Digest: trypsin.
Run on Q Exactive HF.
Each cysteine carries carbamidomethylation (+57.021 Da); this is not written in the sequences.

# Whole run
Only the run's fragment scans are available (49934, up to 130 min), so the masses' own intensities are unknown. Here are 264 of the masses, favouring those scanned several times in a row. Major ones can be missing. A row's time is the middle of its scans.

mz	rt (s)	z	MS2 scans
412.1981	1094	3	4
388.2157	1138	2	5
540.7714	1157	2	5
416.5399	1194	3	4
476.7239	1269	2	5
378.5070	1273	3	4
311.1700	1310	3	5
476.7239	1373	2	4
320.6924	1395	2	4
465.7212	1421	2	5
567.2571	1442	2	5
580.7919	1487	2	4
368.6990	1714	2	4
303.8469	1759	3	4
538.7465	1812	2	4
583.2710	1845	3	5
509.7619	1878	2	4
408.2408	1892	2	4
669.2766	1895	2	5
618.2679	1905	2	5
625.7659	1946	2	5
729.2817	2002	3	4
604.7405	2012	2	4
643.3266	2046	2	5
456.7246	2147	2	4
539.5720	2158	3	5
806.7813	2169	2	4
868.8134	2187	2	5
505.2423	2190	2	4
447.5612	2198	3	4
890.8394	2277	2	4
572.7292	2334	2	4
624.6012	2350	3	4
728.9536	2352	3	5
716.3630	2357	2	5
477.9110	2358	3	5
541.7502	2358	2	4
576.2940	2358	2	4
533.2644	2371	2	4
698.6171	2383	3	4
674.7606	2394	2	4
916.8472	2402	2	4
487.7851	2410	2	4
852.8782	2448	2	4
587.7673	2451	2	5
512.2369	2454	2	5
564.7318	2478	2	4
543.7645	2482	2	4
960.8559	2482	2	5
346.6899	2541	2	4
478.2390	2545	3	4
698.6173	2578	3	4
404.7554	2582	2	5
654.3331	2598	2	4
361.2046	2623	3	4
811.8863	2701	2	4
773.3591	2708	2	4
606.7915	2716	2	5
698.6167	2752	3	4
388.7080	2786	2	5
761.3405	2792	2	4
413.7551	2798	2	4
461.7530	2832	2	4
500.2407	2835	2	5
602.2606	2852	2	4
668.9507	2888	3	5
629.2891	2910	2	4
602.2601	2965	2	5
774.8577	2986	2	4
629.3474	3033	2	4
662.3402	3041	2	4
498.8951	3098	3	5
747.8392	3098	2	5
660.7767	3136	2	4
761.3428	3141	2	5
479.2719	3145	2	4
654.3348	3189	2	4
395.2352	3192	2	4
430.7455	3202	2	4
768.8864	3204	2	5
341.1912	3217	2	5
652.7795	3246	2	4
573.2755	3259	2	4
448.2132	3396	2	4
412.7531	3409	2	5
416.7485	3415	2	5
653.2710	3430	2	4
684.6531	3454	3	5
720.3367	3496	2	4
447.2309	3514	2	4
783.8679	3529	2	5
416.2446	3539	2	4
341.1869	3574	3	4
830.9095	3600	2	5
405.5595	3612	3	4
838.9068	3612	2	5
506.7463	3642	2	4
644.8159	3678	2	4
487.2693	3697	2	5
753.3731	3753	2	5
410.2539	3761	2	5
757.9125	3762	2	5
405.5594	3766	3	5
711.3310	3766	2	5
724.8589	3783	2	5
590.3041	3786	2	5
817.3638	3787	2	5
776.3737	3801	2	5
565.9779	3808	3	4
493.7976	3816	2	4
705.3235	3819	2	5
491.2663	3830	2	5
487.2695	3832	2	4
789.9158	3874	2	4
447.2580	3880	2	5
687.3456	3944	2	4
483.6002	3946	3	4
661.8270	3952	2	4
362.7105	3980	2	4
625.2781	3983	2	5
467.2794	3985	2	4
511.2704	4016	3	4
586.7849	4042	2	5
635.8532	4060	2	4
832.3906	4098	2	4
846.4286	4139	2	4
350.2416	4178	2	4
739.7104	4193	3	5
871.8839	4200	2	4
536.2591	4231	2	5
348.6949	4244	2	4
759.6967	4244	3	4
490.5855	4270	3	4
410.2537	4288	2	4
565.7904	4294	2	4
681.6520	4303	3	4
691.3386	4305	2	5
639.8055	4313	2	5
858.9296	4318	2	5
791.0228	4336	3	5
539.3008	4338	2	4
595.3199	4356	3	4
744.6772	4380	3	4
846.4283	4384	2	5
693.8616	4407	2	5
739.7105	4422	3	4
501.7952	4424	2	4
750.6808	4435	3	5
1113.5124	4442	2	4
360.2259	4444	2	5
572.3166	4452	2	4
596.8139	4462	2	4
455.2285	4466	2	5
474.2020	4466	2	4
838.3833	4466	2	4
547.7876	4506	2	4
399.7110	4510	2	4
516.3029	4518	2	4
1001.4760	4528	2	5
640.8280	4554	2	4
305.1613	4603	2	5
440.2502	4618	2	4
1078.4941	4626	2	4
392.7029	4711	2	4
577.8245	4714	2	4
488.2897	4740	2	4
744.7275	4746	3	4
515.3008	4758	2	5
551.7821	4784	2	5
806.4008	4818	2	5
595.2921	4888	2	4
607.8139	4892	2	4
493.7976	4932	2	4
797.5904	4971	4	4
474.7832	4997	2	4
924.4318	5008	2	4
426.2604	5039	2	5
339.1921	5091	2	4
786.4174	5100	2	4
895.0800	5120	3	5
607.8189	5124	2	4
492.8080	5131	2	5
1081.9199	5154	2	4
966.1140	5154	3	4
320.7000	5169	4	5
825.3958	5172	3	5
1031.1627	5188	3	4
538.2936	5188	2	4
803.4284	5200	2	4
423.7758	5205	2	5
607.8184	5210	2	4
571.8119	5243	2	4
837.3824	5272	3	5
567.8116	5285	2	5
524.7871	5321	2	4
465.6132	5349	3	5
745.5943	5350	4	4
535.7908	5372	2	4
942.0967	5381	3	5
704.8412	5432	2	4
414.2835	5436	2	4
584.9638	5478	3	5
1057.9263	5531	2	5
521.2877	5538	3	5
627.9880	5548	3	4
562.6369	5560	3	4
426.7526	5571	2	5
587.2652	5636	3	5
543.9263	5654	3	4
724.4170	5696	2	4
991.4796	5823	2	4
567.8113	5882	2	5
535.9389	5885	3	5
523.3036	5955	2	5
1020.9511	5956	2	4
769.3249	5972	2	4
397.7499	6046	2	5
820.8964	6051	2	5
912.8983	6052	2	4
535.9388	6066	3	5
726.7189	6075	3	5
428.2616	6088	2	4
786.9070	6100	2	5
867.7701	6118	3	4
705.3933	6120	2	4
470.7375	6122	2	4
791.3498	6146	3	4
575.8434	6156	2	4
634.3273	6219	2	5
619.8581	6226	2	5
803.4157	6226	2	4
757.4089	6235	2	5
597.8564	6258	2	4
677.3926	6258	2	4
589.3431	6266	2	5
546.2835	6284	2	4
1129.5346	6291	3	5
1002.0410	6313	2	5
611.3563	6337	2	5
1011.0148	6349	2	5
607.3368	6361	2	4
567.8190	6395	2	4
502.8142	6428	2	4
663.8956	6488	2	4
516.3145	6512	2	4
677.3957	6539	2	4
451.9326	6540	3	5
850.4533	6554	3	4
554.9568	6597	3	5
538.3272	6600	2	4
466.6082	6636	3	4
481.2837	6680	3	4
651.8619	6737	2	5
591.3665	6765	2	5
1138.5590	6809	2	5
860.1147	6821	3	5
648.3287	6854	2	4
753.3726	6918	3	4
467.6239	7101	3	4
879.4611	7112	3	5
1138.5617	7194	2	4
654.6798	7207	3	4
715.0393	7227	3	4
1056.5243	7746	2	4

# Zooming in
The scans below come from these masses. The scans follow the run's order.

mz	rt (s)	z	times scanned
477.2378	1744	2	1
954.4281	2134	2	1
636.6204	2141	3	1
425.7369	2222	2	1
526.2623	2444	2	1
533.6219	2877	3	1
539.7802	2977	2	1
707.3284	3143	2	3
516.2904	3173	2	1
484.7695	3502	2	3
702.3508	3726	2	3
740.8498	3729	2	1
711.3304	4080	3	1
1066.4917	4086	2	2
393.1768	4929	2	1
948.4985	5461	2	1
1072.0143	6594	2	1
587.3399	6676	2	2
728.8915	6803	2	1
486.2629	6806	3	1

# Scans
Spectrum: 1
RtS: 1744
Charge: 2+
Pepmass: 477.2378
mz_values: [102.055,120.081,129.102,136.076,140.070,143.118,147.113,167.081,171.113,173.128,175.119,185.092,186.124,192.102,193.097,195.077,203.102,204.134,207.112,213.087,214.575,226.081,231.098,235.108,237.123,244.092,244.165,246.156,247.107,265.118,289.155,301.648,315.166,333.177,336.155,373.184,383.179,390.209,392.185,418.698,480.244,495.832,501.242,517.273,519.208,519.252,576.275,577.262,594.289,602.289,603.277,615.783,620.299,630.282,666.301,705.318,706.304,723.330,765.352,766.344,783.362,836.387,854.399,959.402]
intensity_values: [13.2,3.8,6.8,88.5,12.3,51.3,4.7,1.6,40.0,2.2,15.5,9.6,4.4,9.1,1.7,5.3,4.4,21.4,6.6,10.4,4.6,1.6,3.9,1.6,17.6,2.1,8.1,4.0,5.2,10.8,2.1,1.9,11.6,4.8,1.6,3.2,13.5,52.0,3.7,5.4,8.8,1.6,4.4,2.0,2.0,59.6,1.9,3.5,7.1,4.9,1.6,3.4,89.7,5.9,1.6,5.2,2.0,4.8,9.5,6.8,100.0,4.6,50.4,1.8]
Proposed peptides:
#1 VAYTEGSAR, probability 99%
Ion assignments: 102.055 = imm E | 136.076 = imm Y | 143.118 = a2 | 171.113 = b2 | 175.119 = y1 | 203.102 = TE-CO internal | 207.112 = AY-CO internal | 213.087 = TE-H2O internal | 231.098 = TE internal | 235.108 = AY internal | 237.123 = YT-CO internal | 246.156 = y2 | 247.107 = YT-H2O internal | 265.118 = YT internal | 301.648 = y6-H2O^2+ | 336.155 = AYT internal | 373.184 = y4-NH3 | 383.179 = y7-H2O^2+ | 390.209 = y4 | 392.185 = y7^2+ | 418.698 = y8-H2O^2+ | 501.242 = y5-H2O | 519.252 = y5 | 602.289 = y6-H2O | 603.277 = b6-H2O | 620.299 = y6 | 765.352 = y7-H2O | 783.362 = y7 | 836.387 = y8-H2O | 854.399 = y8

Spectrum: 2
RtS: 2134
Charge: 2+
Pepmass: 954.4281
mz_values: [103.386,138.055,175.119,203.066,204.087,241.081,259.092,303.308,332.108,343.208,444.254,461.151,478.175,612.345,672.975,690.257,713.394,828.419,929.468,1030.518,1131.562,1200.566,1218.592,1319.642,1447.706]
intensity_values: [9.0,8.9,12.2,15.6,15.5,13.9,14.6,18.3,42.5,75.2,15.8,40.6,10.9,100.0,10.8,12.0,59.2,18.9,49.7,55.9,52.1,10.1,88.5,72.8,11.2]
Proposed peptides:
#1 SDEEQTSTTTDTPATPAR, probability 99%
Ion assignments: 175.119 = y1 | 203.066 = b2 | 241.081 = EE-H2O internal | 259.092 = EE internal | 332.108 = b3 | 343.208 = y3 | 444.254 = y4 | 461.151 = b4 | 612.345 = y6 | 690.257 = b6 | 713.394 = y7 | 828.419 = y8 | 929.468 = y9 | 1030.518 = y10 | 1131.562 = y11 | 1218.592 = y12 | 1319.642 = y13 | 1447.706 = y14

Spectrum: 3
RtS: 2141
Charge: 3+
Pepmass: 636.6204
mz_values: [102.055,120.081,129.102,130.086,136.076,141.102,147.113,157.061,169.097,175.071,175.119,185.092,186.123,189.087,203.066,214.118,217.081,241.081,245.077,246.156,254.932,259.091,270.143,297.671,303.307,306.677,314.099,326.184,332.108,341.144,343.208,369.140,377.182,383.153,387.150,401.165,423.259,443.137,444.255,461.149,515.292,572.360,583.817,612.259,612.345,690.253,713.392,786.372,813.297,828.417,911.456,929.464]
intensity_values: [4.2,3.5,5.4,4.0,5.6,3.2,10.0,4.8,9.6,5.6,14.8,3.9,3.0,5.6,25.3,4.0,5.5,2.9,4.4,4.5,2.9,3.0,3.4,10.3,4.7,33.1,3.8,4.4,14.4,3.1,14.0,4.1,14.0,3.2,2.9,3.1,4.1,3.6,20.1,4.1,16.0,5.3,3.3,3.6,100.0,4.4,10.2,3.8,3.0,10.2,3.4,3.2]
The same neutral mass as scan 2, at another charge and at about the same time. The peaks in common include that scan's b6, y1, y3, y4, y6, y7, y8 and y9.
Proposed peptides:
#1 SDEEQTSTTTDTPATPAR, probability 99%
Ion assignments: 102.055 = imm E | 141.102 = PA-CO internal | 169.097 = PA internal | 175.071 = a2 | 175.119 = y1 | 189.087 = TS internal | 203.066 = b2 | 214.118 = y4-NH3^2+ | 217.081 = TD internal | 241.081 = EE-H2O internal | 245.077 = DE internal | 246.156 = y2 | 259.091 = EE internal | 270.143 = TPA internal | 297.671 = y6-H2O^2+ | 306.677 = y6^2+ | 314.099 = b3-H2O | 326.184 = y3-NH3 | 332.108 = b3 | 343.208 = y3 | 369.140 = EEQ-H2O internal | 387.150 = EEQ internal | 443.137 = b4-H2O | 444.255 = y4 | 461.149 = b4 | 515.292 = y5 | 612.345 = y6 | 690.253 = b6 | 713.392 = y7 | 828.417 = y8 | 911.456 = y9-H2O | 929.464 = y9

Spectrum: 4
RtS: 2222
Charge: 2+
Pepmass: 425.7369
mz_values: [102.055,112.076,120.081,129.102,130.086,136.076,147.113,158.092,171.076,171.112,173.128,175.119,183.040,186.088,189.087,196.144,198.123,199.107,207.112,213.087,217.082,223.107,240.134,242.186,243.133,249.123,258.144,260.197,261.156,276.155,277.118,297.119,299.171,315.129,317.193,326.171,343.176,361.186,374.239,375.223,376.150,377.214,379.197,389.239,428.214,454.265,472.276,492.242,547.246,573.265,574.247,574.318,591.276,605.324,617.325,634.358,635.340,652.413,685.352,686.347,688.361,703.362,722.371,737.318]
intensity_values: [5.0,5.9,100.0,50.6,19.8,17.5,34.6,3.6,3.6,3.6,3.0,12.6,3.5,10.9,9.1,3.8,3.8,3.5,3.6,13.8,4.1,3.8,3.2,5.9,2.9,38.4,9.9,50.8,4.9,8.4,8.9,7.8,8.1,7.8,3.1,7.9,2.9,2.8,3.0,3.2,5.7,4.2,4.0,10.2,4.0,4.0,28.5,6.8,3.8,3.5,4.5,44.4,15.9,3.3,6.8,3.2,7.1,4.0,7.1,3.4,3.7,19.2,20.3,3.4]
Proposed peptides:
#1 KSYPDLK, probability 99%
Ion assignments: 129.102 = y1-H2O | 130.086 = y1-NH3 | 136.076 = imm Y | 147.113 = y1 | 198.123 = b2-H2O | 199.107 = b2-NH3 | 242.186 = y2-H2O | 260.197 = y2 | 326.171 = PDL internal | 361.186 = b3-H2O | 375.223 = y3 | 376.150 = YPD internal | 379.197 = b3 | 454.265 = y4-H2O | 472.276 = y4 | 573.265 = b5-H2O | 574.247 = b5-NH3 | 591.276 = b5 | 617.325 = y5-H2O | 635.340 = y5 | 686.347 = b6-H2O | 722.371 = y6

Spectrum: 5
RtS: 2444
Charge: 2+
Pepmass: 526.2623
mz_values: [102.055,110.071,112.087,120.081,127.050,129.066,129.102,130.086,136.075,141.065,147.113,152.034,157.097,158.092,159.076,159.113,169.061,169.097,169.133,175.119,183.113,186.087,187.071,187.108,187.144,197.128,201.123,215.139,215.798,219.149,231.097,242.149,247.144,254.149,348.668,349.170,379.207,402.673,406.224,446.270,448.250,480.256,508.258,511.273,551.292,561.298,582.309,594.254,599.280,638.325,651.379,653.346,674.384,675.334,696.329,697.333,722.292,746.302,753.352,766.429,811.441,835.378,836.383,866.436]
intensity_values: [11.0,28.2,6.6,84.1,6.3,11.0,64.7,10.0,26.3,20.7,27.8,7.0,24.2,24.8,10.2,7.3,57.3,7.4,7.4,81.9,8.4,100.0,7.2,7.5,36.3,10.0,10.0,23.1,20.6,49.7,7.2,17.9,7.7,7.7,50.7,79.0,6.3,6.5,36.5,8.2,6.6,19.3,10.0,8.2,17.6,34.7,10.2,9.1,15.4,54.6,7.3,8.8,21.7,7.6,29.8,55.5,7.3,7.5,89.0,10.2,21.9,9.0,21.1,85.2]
Proposed peptides:
#1 GQIDSAAAYR, probability 99%
Ion assignments: 112.087 = imm R-NH3 | 136.075 = imm Y | 158.092 = a2 | 169.061 = b2-NH3 | 175.119 = y1 | 186.087 = b2 | 480.256 = y4 | 551.292 = y5 | 638.325 = y6 | 696.329 = b8-H2O | 753.352 = y7 | 866.436 = y8

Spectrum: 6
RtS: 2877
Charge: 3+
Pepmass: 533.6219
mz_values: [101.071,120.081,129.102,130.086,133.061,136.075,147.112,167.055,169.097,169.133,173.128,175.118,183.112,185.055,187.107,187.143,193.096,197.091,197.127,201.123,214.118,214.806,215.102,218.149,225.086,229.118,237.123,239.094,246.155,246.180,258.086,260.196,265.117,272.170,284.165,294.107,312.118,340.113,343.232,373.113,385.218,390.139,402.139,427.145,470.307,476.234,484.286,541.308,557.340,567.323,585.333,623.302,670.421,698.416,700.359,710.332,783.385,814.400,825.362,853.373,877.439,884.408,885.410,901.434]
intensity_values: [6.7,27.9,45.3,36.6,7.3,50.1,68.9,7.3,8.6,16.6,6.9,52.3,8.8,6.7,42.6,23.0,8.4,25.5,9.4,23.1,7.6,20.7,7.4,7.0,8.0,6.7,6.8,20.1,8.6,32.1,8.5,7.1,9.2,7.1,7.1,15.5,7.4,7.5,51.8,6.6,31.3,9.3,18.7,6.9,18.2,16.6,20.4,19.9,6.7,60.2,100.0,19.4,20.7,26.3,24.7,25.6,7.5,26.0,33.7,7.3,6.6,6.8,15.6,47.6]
Proposed peptides:
#1 RVEVTISNDNQPVK, probability 98%
Ion assignments: 101.071 = imm Q | 120.081 = b2-NH3^2+ | 129.102 = y1-H2O | 130.086 = y1-NH3 | 147.112 = y1 | 169.133 = PV-CO internal | 173.128 = VT-CO internal | 183.112 = VT-H2O internal | 197.127 = PV internal | 201.123 = VT internal | 229.118 = VE internal | 246.180 = y2 | 284.165 = b5-H2O^2+ | 343.232 = y3 | 385.218 = b3 | 484.286 = b4 | 557.340 = a5 | 567.323 = b5-H2O | 585.333 = b5 | 670.421 = a6 | 698.416 = b6 | 700.359 = y6 | 814.400 = y7 | 884.408 = y8-NH3 | 901.434 = y8

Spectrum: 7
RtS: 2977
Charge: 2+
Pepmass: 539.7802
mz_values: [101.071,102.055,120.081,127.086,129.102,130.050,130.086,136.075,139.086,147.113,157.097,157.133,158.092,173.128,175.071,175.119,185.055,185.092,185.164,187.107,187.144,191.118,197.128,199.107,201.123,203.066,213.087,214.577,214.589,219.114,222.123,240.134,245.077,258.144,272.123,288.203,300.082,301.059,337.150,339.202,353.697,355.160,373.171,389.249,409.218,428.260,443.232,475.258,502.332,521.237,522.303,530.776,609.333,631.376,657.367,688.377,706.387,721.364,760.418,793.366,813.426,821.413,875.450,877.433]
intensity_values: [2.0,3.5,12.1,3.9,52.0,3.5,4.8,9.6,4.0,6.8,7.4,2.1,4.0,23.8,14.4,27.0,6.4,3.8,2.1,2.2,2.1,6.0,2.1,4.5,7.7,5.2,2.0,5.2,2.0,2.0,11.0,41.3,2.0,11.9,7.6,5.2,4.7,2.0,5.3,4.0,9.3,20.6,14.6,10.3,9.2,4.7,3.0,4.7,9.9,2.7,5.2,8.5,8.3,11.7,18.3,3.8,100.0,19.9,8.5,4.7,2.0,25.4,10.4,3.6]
Proposed peptides:
#1 EKDPSLSFR, probability 99%
Ion assignments: 102.055 = a1 | 120.081 = imm F | 157.097 = PS-CO internal | 158.092 = y1-NH3 | 173.128 = SL-CO internal | 175.119 = y1 | 185.092 = PS internal | 201.123 = SL internal | 213.087 = DP internal | 240.134 = b2-H2O | 258.144 = b2 | 353.697 = y6^2+ | 355.160 = b3-H2O | 373.171 = b3 | 409.218 = y3 | 475.258 = y8^2+ | 522.303 = y4 | 530.776 = prec-H2O^2+ | 609.333 = y5 | 688.377 = y6-H2O | 706.387 = y6 | 821.413 = y7

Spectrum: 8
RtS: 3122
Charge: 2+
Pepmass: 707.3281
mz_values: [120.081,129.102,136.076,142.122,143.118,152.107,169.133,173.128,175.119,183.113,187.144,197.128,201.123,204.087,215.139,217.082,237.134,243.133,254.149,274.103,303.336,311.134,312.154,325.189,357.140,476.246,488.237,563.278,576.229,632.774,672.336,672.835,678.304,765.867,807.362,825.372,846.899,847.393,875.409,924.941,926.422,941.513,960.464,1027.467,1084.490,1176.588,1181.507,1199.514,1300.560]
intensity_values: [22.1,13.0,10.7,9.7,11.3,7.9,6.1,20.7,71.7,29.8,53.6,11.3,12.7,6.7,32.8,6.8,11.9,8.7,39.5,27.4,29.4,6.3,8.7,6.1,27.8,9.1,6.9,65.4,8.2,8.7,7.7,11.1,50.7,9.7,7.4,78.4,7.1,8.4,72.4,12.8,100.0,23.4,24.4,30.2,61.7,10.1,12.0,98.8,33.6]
Proposed peptides:
#1 LTN[Deamidated]GTTFDSSVDR, probability 99%
Ion assignments: 120.081 = imm F | 175.119 = y1 | 187.144 = a2 | 197.128 = b2-H2O | 215.139 = b2 | 217.082 = TN[Deamidated] internal | 274.103 = TN[Deamidated]G internal | 312.154 = b3-H2O | 476.246 = y4 | 488.237 = b5 | 563.278 = y5 | 678.304 = y6 | 807.362 = y7-H2O | 825.372 = y7 | 926.422 = y8 | 1027.467 = y9 | 1084.490 = y10 | 1181.507 = y11-H2O | 1199.514 = y11 | 1300.560 = y12

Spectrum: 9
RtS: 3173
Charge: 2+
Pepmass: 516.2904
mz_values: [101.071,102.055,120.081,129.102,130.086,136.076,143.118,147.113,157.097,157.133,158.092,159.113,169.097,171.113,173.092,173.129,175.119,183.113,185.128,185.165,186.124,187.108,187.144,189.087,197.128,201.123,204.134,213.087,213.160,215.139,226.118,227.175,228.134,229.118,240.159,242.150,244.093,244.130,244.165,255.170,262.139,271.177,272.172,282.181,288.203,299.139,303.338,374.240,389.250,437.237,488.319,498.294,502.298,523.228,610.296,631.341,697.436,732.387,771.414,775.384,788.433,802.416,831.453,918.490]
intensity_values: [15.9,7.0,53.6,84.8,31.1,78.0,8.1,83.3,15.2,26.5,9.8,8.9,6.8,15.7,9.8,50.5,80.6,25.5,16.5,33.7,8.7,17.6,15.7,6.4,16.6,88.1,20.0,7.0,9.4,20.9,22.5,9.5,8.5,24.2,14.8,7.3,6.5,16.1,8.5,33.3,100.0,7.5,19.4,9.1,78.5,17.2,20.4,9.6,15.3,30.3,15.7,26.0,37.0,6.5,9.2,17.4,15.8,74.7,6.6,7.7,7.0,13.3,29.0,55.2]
Proposed peptides: no reliable match

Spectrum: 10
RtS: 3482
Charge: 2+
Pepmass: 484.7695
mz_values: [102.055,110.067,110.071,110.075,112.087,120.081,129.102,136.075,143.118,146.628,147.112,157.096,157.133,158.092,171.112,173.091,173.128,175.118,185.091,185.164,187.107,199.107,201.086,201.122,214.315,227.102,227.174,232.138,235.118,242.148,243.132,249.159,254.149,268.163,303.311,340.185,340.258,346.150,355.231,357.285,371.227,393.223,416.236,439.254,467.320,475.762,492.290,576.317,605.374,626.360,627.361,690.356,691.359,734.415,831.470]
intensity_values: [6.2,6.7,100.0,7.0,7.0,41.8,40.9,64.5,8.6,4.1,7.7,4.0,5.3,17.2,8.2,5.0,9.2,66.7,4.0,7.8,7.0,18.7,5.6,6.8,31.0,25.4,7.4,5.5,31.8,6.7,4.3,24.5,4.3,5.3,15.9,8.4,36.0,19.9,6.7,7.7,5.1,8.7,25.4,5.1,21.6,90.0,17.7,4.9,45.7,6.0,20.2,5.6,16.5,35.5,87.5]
Proposed peptides:
#1 HPEIVAFR, probability 99%
Ion assignments: 102.055 = imm E | 110.071 = imm H | 112.087 = imm R-NH3 | 120.081 = imm F | 143.118 = VA-CO internal | 158.092 = y1-NH3 | 171.112 = VA internal | 175.118 = y1 | 199.107 = PE-CO internal | 227.102 = PE internal | 235.118 = b2 | 243.132 = EI internal | 340.185 = PEI internal | 346.150 = b3-H2O | 393.223 = y3 | 416.236 = y7^2+ | 439.254 = PEIV internal | 475.762 = prec-H2O^2+ | 492.290 = y4 | 576.317 = b5 | 605.374 = y5 | 734.415 = y6 | 831.470 = y7

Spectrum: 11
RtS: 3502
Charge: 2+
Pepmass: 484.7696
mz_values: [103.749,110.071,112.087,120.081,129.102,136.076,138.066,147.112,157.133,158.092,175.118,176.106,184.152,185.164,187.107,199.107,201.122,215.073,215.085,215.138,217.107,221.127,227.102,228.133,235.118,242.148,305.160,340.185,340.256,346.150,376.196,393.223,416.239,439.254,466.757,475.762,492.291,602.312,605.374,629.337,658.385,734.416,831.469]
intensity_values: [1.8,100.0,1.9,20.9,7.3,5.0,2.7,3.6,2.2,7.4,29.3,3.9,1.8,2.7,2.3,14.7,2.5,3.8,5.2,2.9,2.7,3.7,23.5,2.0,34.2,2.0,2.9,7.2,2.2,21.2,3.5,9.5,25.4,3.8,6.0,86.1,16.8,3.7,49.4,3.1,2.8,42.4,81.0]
The same precursor as scan 10 and at about the same time. Shared peaks include scan 10's b2, y1, y3, y4, y5, y6, y7 and y7^2+.
Proposed peptides:
#1 HPEIVAFR, probability 99%
Ion assignments: 110.071 = imm H | 112.087 = imm R-NH3 | 120.081 = imm F | 158.092 = y1-NH3 | 175.118 = y1 | 199.107 = PE-CO internal | 217.107 = b2-H2O | 227.102 = PE internal | 235.118 = b2 | 305.160 = y2-NH3 | 340.185 = PEI internal | 346.150 = b3-H2O | 376.196 = y3-NH3 | 393.223 = y3 | 416.239 = y7^2+ | 439.254 = PEIV internal | 475.762 = prec-H2O^2+ | 492.291 = y4 | 605.374 = y5 | 629.337 = b6-H2O | 734.416 = y6 | 831.469 = y7

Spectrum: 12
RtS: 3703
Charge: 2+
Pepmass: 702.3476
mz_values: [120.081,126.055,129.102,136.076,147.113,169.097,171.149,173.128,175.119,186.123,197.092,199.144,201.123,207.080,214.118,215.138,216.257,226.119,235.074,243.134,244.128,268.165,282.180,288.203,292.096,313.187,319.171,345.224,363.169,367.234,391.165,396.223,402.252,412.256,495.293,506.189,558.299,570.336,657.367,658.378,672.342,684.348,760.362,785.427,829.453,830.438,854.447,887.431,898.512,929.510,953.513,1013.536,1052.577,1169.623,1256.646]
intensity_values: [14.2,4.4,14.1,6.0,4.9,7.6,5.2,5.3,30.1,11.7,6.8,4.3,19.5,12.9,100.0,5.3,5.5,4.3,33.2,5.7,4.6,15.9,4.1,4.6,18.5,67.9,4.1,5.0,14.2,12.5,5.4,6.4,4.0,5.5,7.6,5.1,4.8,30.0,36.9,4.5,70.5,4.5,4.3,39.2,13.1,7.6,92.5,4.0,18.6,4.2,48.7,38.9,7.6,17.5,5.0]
Proposed peptides:
#1 M[Oxidation]SGVDLQSPQGLR, probability 99%
Ion assignments: 175.119 = y1 | 207.080 = a2 | 226.119 = SGV-H2O internal | 235.074 = b2 | 244.128 = SGV internal | 288.203 = y2 | 292.096 = b3 | 345.224 = y3 | 363.169 = a4 | 391.165 = b4 | 396.223 = PQGL internal | 506.189 = b5 | 570.336 = y5 | 657.367 = y6 | 785.427 = y7 | 898.512 = y8 | 1013.536 = y9 | 1169.623 = y11 | 1256.646 = y12

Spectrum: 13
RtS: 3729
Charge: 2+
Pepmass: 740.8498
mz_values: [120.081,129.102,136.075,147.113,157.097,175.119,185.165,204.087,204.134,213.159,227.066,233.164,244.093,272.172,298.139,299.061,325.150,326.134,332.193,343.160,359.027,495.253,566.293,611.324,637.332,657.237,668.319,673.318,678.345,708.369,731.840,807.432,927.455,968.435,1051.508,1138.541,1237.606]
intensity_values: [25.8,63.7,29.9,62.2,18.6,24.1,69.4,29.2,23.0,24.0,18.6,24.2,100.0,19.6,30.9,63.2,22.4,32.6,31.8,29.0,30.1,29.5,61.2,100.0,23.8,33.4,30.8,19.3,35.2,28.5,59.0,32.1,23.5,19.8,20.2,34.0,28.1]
Proposed peptides:
#1 QDVSDEVAAAYQGK, probability 99%
Ion assignments: 129.102 = y1-H2O | 136.075 = imm Y | 147.113 = y1 | 204.134 = y2 | 227.066 = b2-NH3 | 244.093 = b2 | 325.150 = b3-H2O | 326.134 = b3-NH3 | 332.193 = y3 | 343.160 = b3 | 495.253 = y4 | 566.293 = y5 | 637.332 = y6 | 657.237 = b6-NH3 | 708.369 = y7 | 731.840 = prec-H2O^2+ | 807.432 = y8 | 968.435 = b10-H2O | 1051.508 = y10 | 1138.541 = y11 | 1237.606 = y12

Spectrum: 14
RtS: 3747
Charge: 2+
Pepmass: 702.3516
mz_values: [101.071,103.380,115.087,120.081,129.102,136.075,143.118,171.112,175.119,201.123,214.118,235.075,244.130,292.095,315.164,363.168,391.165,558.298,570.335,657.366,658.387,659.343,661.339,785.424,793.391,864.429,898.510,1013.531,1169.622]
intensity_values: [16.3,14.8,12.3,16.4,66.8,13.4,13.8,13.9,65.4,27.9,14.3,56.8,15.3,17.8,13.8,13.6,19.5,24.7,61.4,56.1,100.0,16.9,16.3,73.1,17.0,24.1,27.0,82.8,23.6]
Same precursor as scan 12. Recurring here: that scan's b4, y1, y5, y6, y7, y8, y9 and y11.
Proposed peptides:
#1 M[Oxidation]SGVDLQSPQGLR, probability 99%
Ion assignments: 101.071 = imm Q | 143.118 = GL-CO internal | 171.112 = GL internal | 175.119 = y1 | 235.075 = b2 | 244.130 = SGV internal | 292.095 = b3 | 363.168 = a4 | 391.165 = b4 | 570.335 = y5 | 657.366 = y6 | 785.424 = y7 | 898.510 = y8 | 1013.531 = y9 | 1169.622 = y11

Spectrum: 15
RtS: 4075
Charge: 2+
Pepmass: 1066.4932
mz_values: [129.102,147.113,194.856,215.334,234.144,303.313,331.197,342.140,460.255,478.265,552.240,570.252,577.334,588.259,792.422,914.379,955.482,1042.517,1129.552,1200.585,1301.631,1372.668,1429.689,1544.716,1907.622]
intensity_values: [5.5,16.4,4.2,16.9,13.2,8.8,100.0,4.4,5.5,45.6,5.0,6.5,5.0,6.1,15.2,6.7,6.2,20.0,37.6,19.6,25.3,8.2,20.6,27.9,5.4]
Proposed peptides:
#1 LDSGGGTN[Deamidated]GATASSYGGTVFPSK, probability 90%
Ion assignments: 129.102 = y1-H2O | 147.113 = y1 | 234.144 = y2 | 331.197 = y3 | 460.255 = y4-H2O | 478.265 = y4 | 570.252 = b7-H2O | 577.334 = y5 | 588.259 = b7 | 792.422 = y8 | 914.379 = b11-H2O | 955.482 = y9 | 1042.517 = y10 | 1129.552 = y11 | 1200.585 = y12 | 1301.631 = y13 | 1372.668 = y14 | 1429.689 = y15 | 1544.716 = y16

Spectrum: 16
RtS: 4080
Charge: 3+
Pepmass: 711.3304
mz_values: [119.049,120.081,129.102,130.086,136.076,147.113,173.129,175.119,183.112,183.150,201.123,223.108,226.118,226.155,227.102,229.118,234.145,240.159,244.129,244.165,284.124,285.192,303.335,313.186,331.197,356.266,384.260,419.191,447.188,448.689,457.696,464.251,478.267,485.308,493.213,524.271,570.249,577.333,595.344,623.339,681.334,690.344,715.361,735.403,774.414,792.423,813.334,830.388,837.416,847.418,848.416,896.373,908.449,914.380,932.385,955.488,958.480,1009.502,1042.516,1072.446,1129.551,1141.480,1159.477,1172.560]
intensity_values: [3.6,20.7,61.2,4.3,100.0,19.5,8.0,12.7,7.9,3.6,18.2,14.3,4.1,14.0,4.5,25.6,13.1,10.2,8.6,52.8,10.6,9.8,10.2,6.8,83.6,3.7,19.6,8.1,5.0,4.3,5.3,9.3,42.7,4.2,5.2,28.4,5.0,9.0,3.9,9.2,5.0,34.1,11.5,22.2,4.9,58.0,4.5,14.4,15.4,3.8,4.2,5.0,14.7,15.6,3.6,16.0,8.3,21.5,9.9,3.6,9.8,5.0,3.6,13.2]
Same neutral mass as scan 15, at another charge and at about the same time. Recurring here: that scan's y2, y3, y4, y5, y8, y9, y10 and y11.
Proposed peptides:
#1 LDSGGGTN[Deamidated]GATASSYGGTVFPSK, probability 90%
Ion assignments: 120.081 = imm F | 129.102 = y1-H2O | 130.086 = y1-NH3 | 136.076 = imm Y | 147.113 = y1 | 201.123 = a2 | 226.118 = ATA-H2O internal | 229.118 = b2 | 234.145 = y2 | 244.129 = ATA internal | 313.186 = y3-H2O | 331.197 = y3 | 478.267 = y4 | 570.249 = b7-H2O | 577.333 = y5 | 735.403 = y7 | 774.414 = y8-H2O | 792.423 = y8 | 813.334 = b10-H2O | 914.380 = b11-H2O | 955.488 = y9 | 1042.516 = y10 | 1072.446 = b13-H2O | 1129.551 = y11 | 1159.477 = b14-H2O

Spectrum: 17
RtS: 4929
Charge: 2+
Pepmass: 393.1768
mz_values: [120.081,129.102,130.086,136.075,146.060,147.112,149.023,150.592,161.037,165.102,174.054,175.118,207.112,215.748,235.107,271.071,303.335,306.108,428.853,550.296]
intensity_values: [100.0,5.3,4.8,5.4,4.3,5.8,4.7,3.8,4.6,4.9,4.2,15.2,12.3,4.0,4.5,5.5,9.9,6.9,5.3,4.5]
Proposed peptides: unassigned

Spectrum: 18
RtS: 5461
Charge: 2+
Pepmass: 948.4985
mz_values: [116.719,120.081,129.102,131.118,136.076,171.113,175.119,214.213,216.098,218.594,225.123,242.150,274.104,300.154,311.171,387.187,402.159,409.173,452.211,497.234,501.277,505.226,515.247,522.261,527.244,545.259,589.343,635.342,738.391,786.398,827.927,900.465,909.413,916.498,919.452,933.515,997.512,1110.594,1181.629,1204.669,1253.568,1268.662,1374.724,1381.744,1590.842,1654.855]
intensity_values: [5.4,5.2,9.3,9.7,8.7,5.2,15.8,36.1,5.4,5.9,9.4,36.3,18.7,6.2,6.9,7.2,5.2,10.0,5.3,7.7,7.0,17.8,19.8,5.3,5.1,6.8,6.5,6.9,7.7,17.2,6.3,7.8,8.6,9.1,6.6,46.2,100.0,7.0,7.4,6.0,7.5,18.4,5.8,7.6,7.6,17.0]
Proposed peptides:
#1 IQSGELSAIPHQLIM[Oxidation]DK, probability 99%
Ion assignments: 129.102 = y1-H2O | 216.098 = QS internal | 225.123 = b2-NH3 | 242.150 = b2 | 274.104 = SGE internal | 300.154 = GEL internal | 311.171 = b3-H2O | 387.187 = SGEL internal | 402.159 = QSGE internal | 409.173 = y3 | 497.234 = b5-H2O | 505.226 = y4-NH3 | 515.247 = b5 | 522.261 = y4 | 589.343 = PHQLI internal | 635.342 = y5 | 786.398 = b8 | 827.927 = y15^2+ | 900.465 = y7 | 916.498 = prec-CH4SO^2+ | 933.515 = y8-CH4SO | 997.512 = y8 | 1110.594 = y9 | 1181.629 = y10 | 1204.669 = y11-CH4SO | 1268.662 = y11 | 1374.724 = b13 | 1381.744 = y12 | 1590.842 = y15-CH4SO | 1654.855 = y15

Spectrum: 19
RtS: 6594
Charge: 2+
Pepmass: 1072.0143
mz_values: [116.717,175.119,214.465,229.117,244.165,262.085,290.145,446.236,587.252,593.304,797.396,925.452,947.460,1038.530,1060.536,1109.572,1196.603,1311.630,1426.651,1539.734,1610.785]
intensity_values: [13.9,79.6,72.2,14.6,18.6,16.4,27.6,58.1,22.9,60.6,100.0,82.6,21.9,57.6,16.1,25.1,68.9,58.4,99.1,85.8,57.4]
Proposed peptides:
#1 GLTNM[Oxidation]ALDDSALQGFFGVDR, probability 99%
Ion assignments: 175.119 = y1 | 229.117 = LD internal | 244.165 = a3 | 262.085 = NM[Oxidation] internal | 290.145 = y2 | 446.236 = y4 | 587.252 = b6-NH3 | 593.304 = y5 | 797.396 = y7 | 925.452 = y8 | 1038.530 = y9 | 1109.572 = y10 | 1196.603 = y11 | 1311.630 = y12 | 1426.651 = y13 | 1539.734 = y14 | 1610.785 = y15

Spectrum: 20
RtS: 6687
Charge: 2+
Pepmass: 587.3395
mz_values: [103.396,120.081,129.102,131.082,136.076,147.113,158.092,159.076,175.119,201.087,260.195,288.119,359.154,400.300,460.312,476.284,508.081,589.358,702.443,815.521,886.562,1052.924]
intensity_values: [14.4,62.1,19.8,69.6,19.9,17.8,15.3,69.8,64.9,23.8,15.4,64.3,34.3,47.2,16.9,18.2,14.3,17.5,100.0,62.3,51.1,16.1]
Proposed peptides:
#1 SAEAILESLIK, probability 99%
Ion assignments: 129.102 = y1-H2O | 131.082 = a2 | 147.113 = y1 | 159.076 = b2 | 201.087 = AE internal | 260.195 = y2 | 288.119 = b3 | 359.154 = b4 | 460.312 = y4 | 589.358 = y5 | 702.443 = y6 | 815.521 = y7 | 886.562 = y8

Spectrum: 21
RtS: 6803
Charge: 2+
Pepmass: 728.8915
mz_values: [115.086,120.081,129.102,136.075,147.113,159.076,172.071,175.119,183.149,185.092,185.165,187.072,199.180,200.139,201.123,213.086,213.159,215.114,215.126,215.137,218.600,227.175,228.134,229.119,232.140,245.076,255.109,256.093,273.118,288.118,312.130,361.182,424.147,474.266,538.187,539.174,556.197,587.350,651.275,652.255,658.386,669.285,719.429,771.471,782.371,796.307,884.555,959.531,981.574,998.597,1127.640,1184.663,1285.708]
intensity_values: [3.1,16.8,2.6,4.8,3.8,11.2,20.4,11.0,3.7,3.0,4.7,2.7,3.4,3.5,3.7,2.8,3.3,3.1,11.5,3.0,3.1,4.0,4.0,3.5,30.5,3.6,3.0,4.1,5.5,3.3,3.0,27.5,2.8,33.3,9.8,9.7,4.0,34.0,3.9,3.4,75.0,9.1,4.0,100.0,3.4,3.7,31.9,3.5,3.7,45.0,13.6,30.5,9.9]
Proposed peptides:
#1 GNTGENLLALLEGR, probability 99%
Ion assignments: 159.076 = TG internal | 172.071 = b2 | 175.119 = y1 | 187.072 = GE internal | 199.180 = LL-CO internal | 200.139 = NL-CO internal | 215.114 = y2-NH3 | 227.175 = LL internal | 228.134 = NL internal | 232.140 = y2 | 255.109 = b3-H2O | 256.093 = b3-NH3 | 273.118 = b3 | 288.118 = TGE internal | 312.130 = b4-H2O | 361.182 = y3 | 474.266 = y4 | 556.197 = b6-NH3 | 587.350 = y5 | 658.386 = y6 | 669.285 = b7-NH3 | 771.471 = y7 | 782.371 = b8-NH3 | 884.555 = y8 | 981.574 = y9-NH3 | 998.597 = y9 | 1127.640 = y10 | 1184.663 = y11 | 1285.708 = y12

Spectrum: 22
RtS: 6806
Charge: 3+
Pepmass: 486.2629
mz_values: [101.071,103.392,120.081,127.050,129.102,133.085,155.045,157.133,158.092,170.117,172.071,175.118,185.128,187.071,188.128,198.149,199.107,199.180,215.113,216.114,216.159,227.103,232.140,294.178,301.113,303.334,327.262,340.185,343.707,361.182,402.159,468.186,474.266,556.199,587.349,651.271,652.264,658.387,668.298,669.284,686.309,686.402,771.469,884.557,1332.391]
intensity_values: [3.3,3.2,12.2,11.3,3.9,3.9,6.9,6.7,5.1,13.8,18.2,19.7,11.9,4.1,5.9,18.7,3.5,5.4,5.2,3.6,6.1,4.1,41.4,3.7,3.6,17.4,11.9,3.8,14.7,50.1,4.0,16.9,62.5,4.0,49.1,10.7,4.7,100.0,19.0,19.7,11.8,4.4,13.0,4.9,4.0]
Same neutral mass as scan 21, at another charge and at about the same time. Recurring here: scan 21's y1, y2, y3, y4, y5, y6, y7 and y8.
Proposed peptides:
#1 GNTGENLLALLEGR, probability 99%
Ion assignments: 155.045 = b2-NH3 | 157.133 = LA-CO internal | 158.092 = y1-NH3 | 172.071 = b2 | 175.118 = y1 | 185.128 = LA internal | 187.071 = GE internal | 215.113 = y2-NH3 | 232.140 = y2 | 294.178 = y5^2+ | 301.113 = GEN internal | 361.182 = y3 | 402.159 = NTGE internal | 474.266 = y4 | 556.199 = b6-NH3 | 587.349 = y5 | 658.387 = y6 | 668.298 = b7-H2O | 669.284 = b7-NH3 | 686.309 = b7 | 771.469 = y7 | 884.557 = y8

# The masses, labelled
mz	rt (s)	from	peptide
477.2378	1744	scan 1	VAYTEGSAR
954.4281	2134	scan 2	SDEEQTSTTTDTPATPAR
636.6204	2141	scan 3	SDEEQTSTTTDTPATPAR
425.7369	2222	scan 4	KSYPDLK
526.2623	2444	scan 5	GQIDSAAAYR
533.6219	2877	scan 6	RVEVTISNDNQPVK
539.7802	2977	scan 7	EKDPSLSFR
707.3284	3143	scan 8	LTN[Deamidated]GTTFDSSVDR
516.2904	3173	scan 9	no label
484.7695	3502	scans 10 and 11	HPEIVAFR
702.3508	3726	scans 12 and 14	M[Oxidation]SGVDLQSPQGLR
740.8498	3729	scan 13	QDVSDEVAAAYQGK
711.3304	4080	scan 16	LDSGGGTN[Deamidated]GATASSYGGTVFPSK
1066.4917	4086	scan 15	LDSGGGTN[Deamidated]GATASSYGGTVFPSK
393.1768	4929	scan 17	no label
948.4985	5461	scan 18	IQSGELSAIPHQLIM[Oxidation]DK
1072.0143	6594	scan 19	GLTNM[Oxidation]ALDDSALQGFFGVDR
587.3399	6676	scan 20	SAEAILESLIK
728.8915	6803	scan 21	GNTGENLLALLEGR
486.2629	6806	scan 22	GNTGENLLALLEGR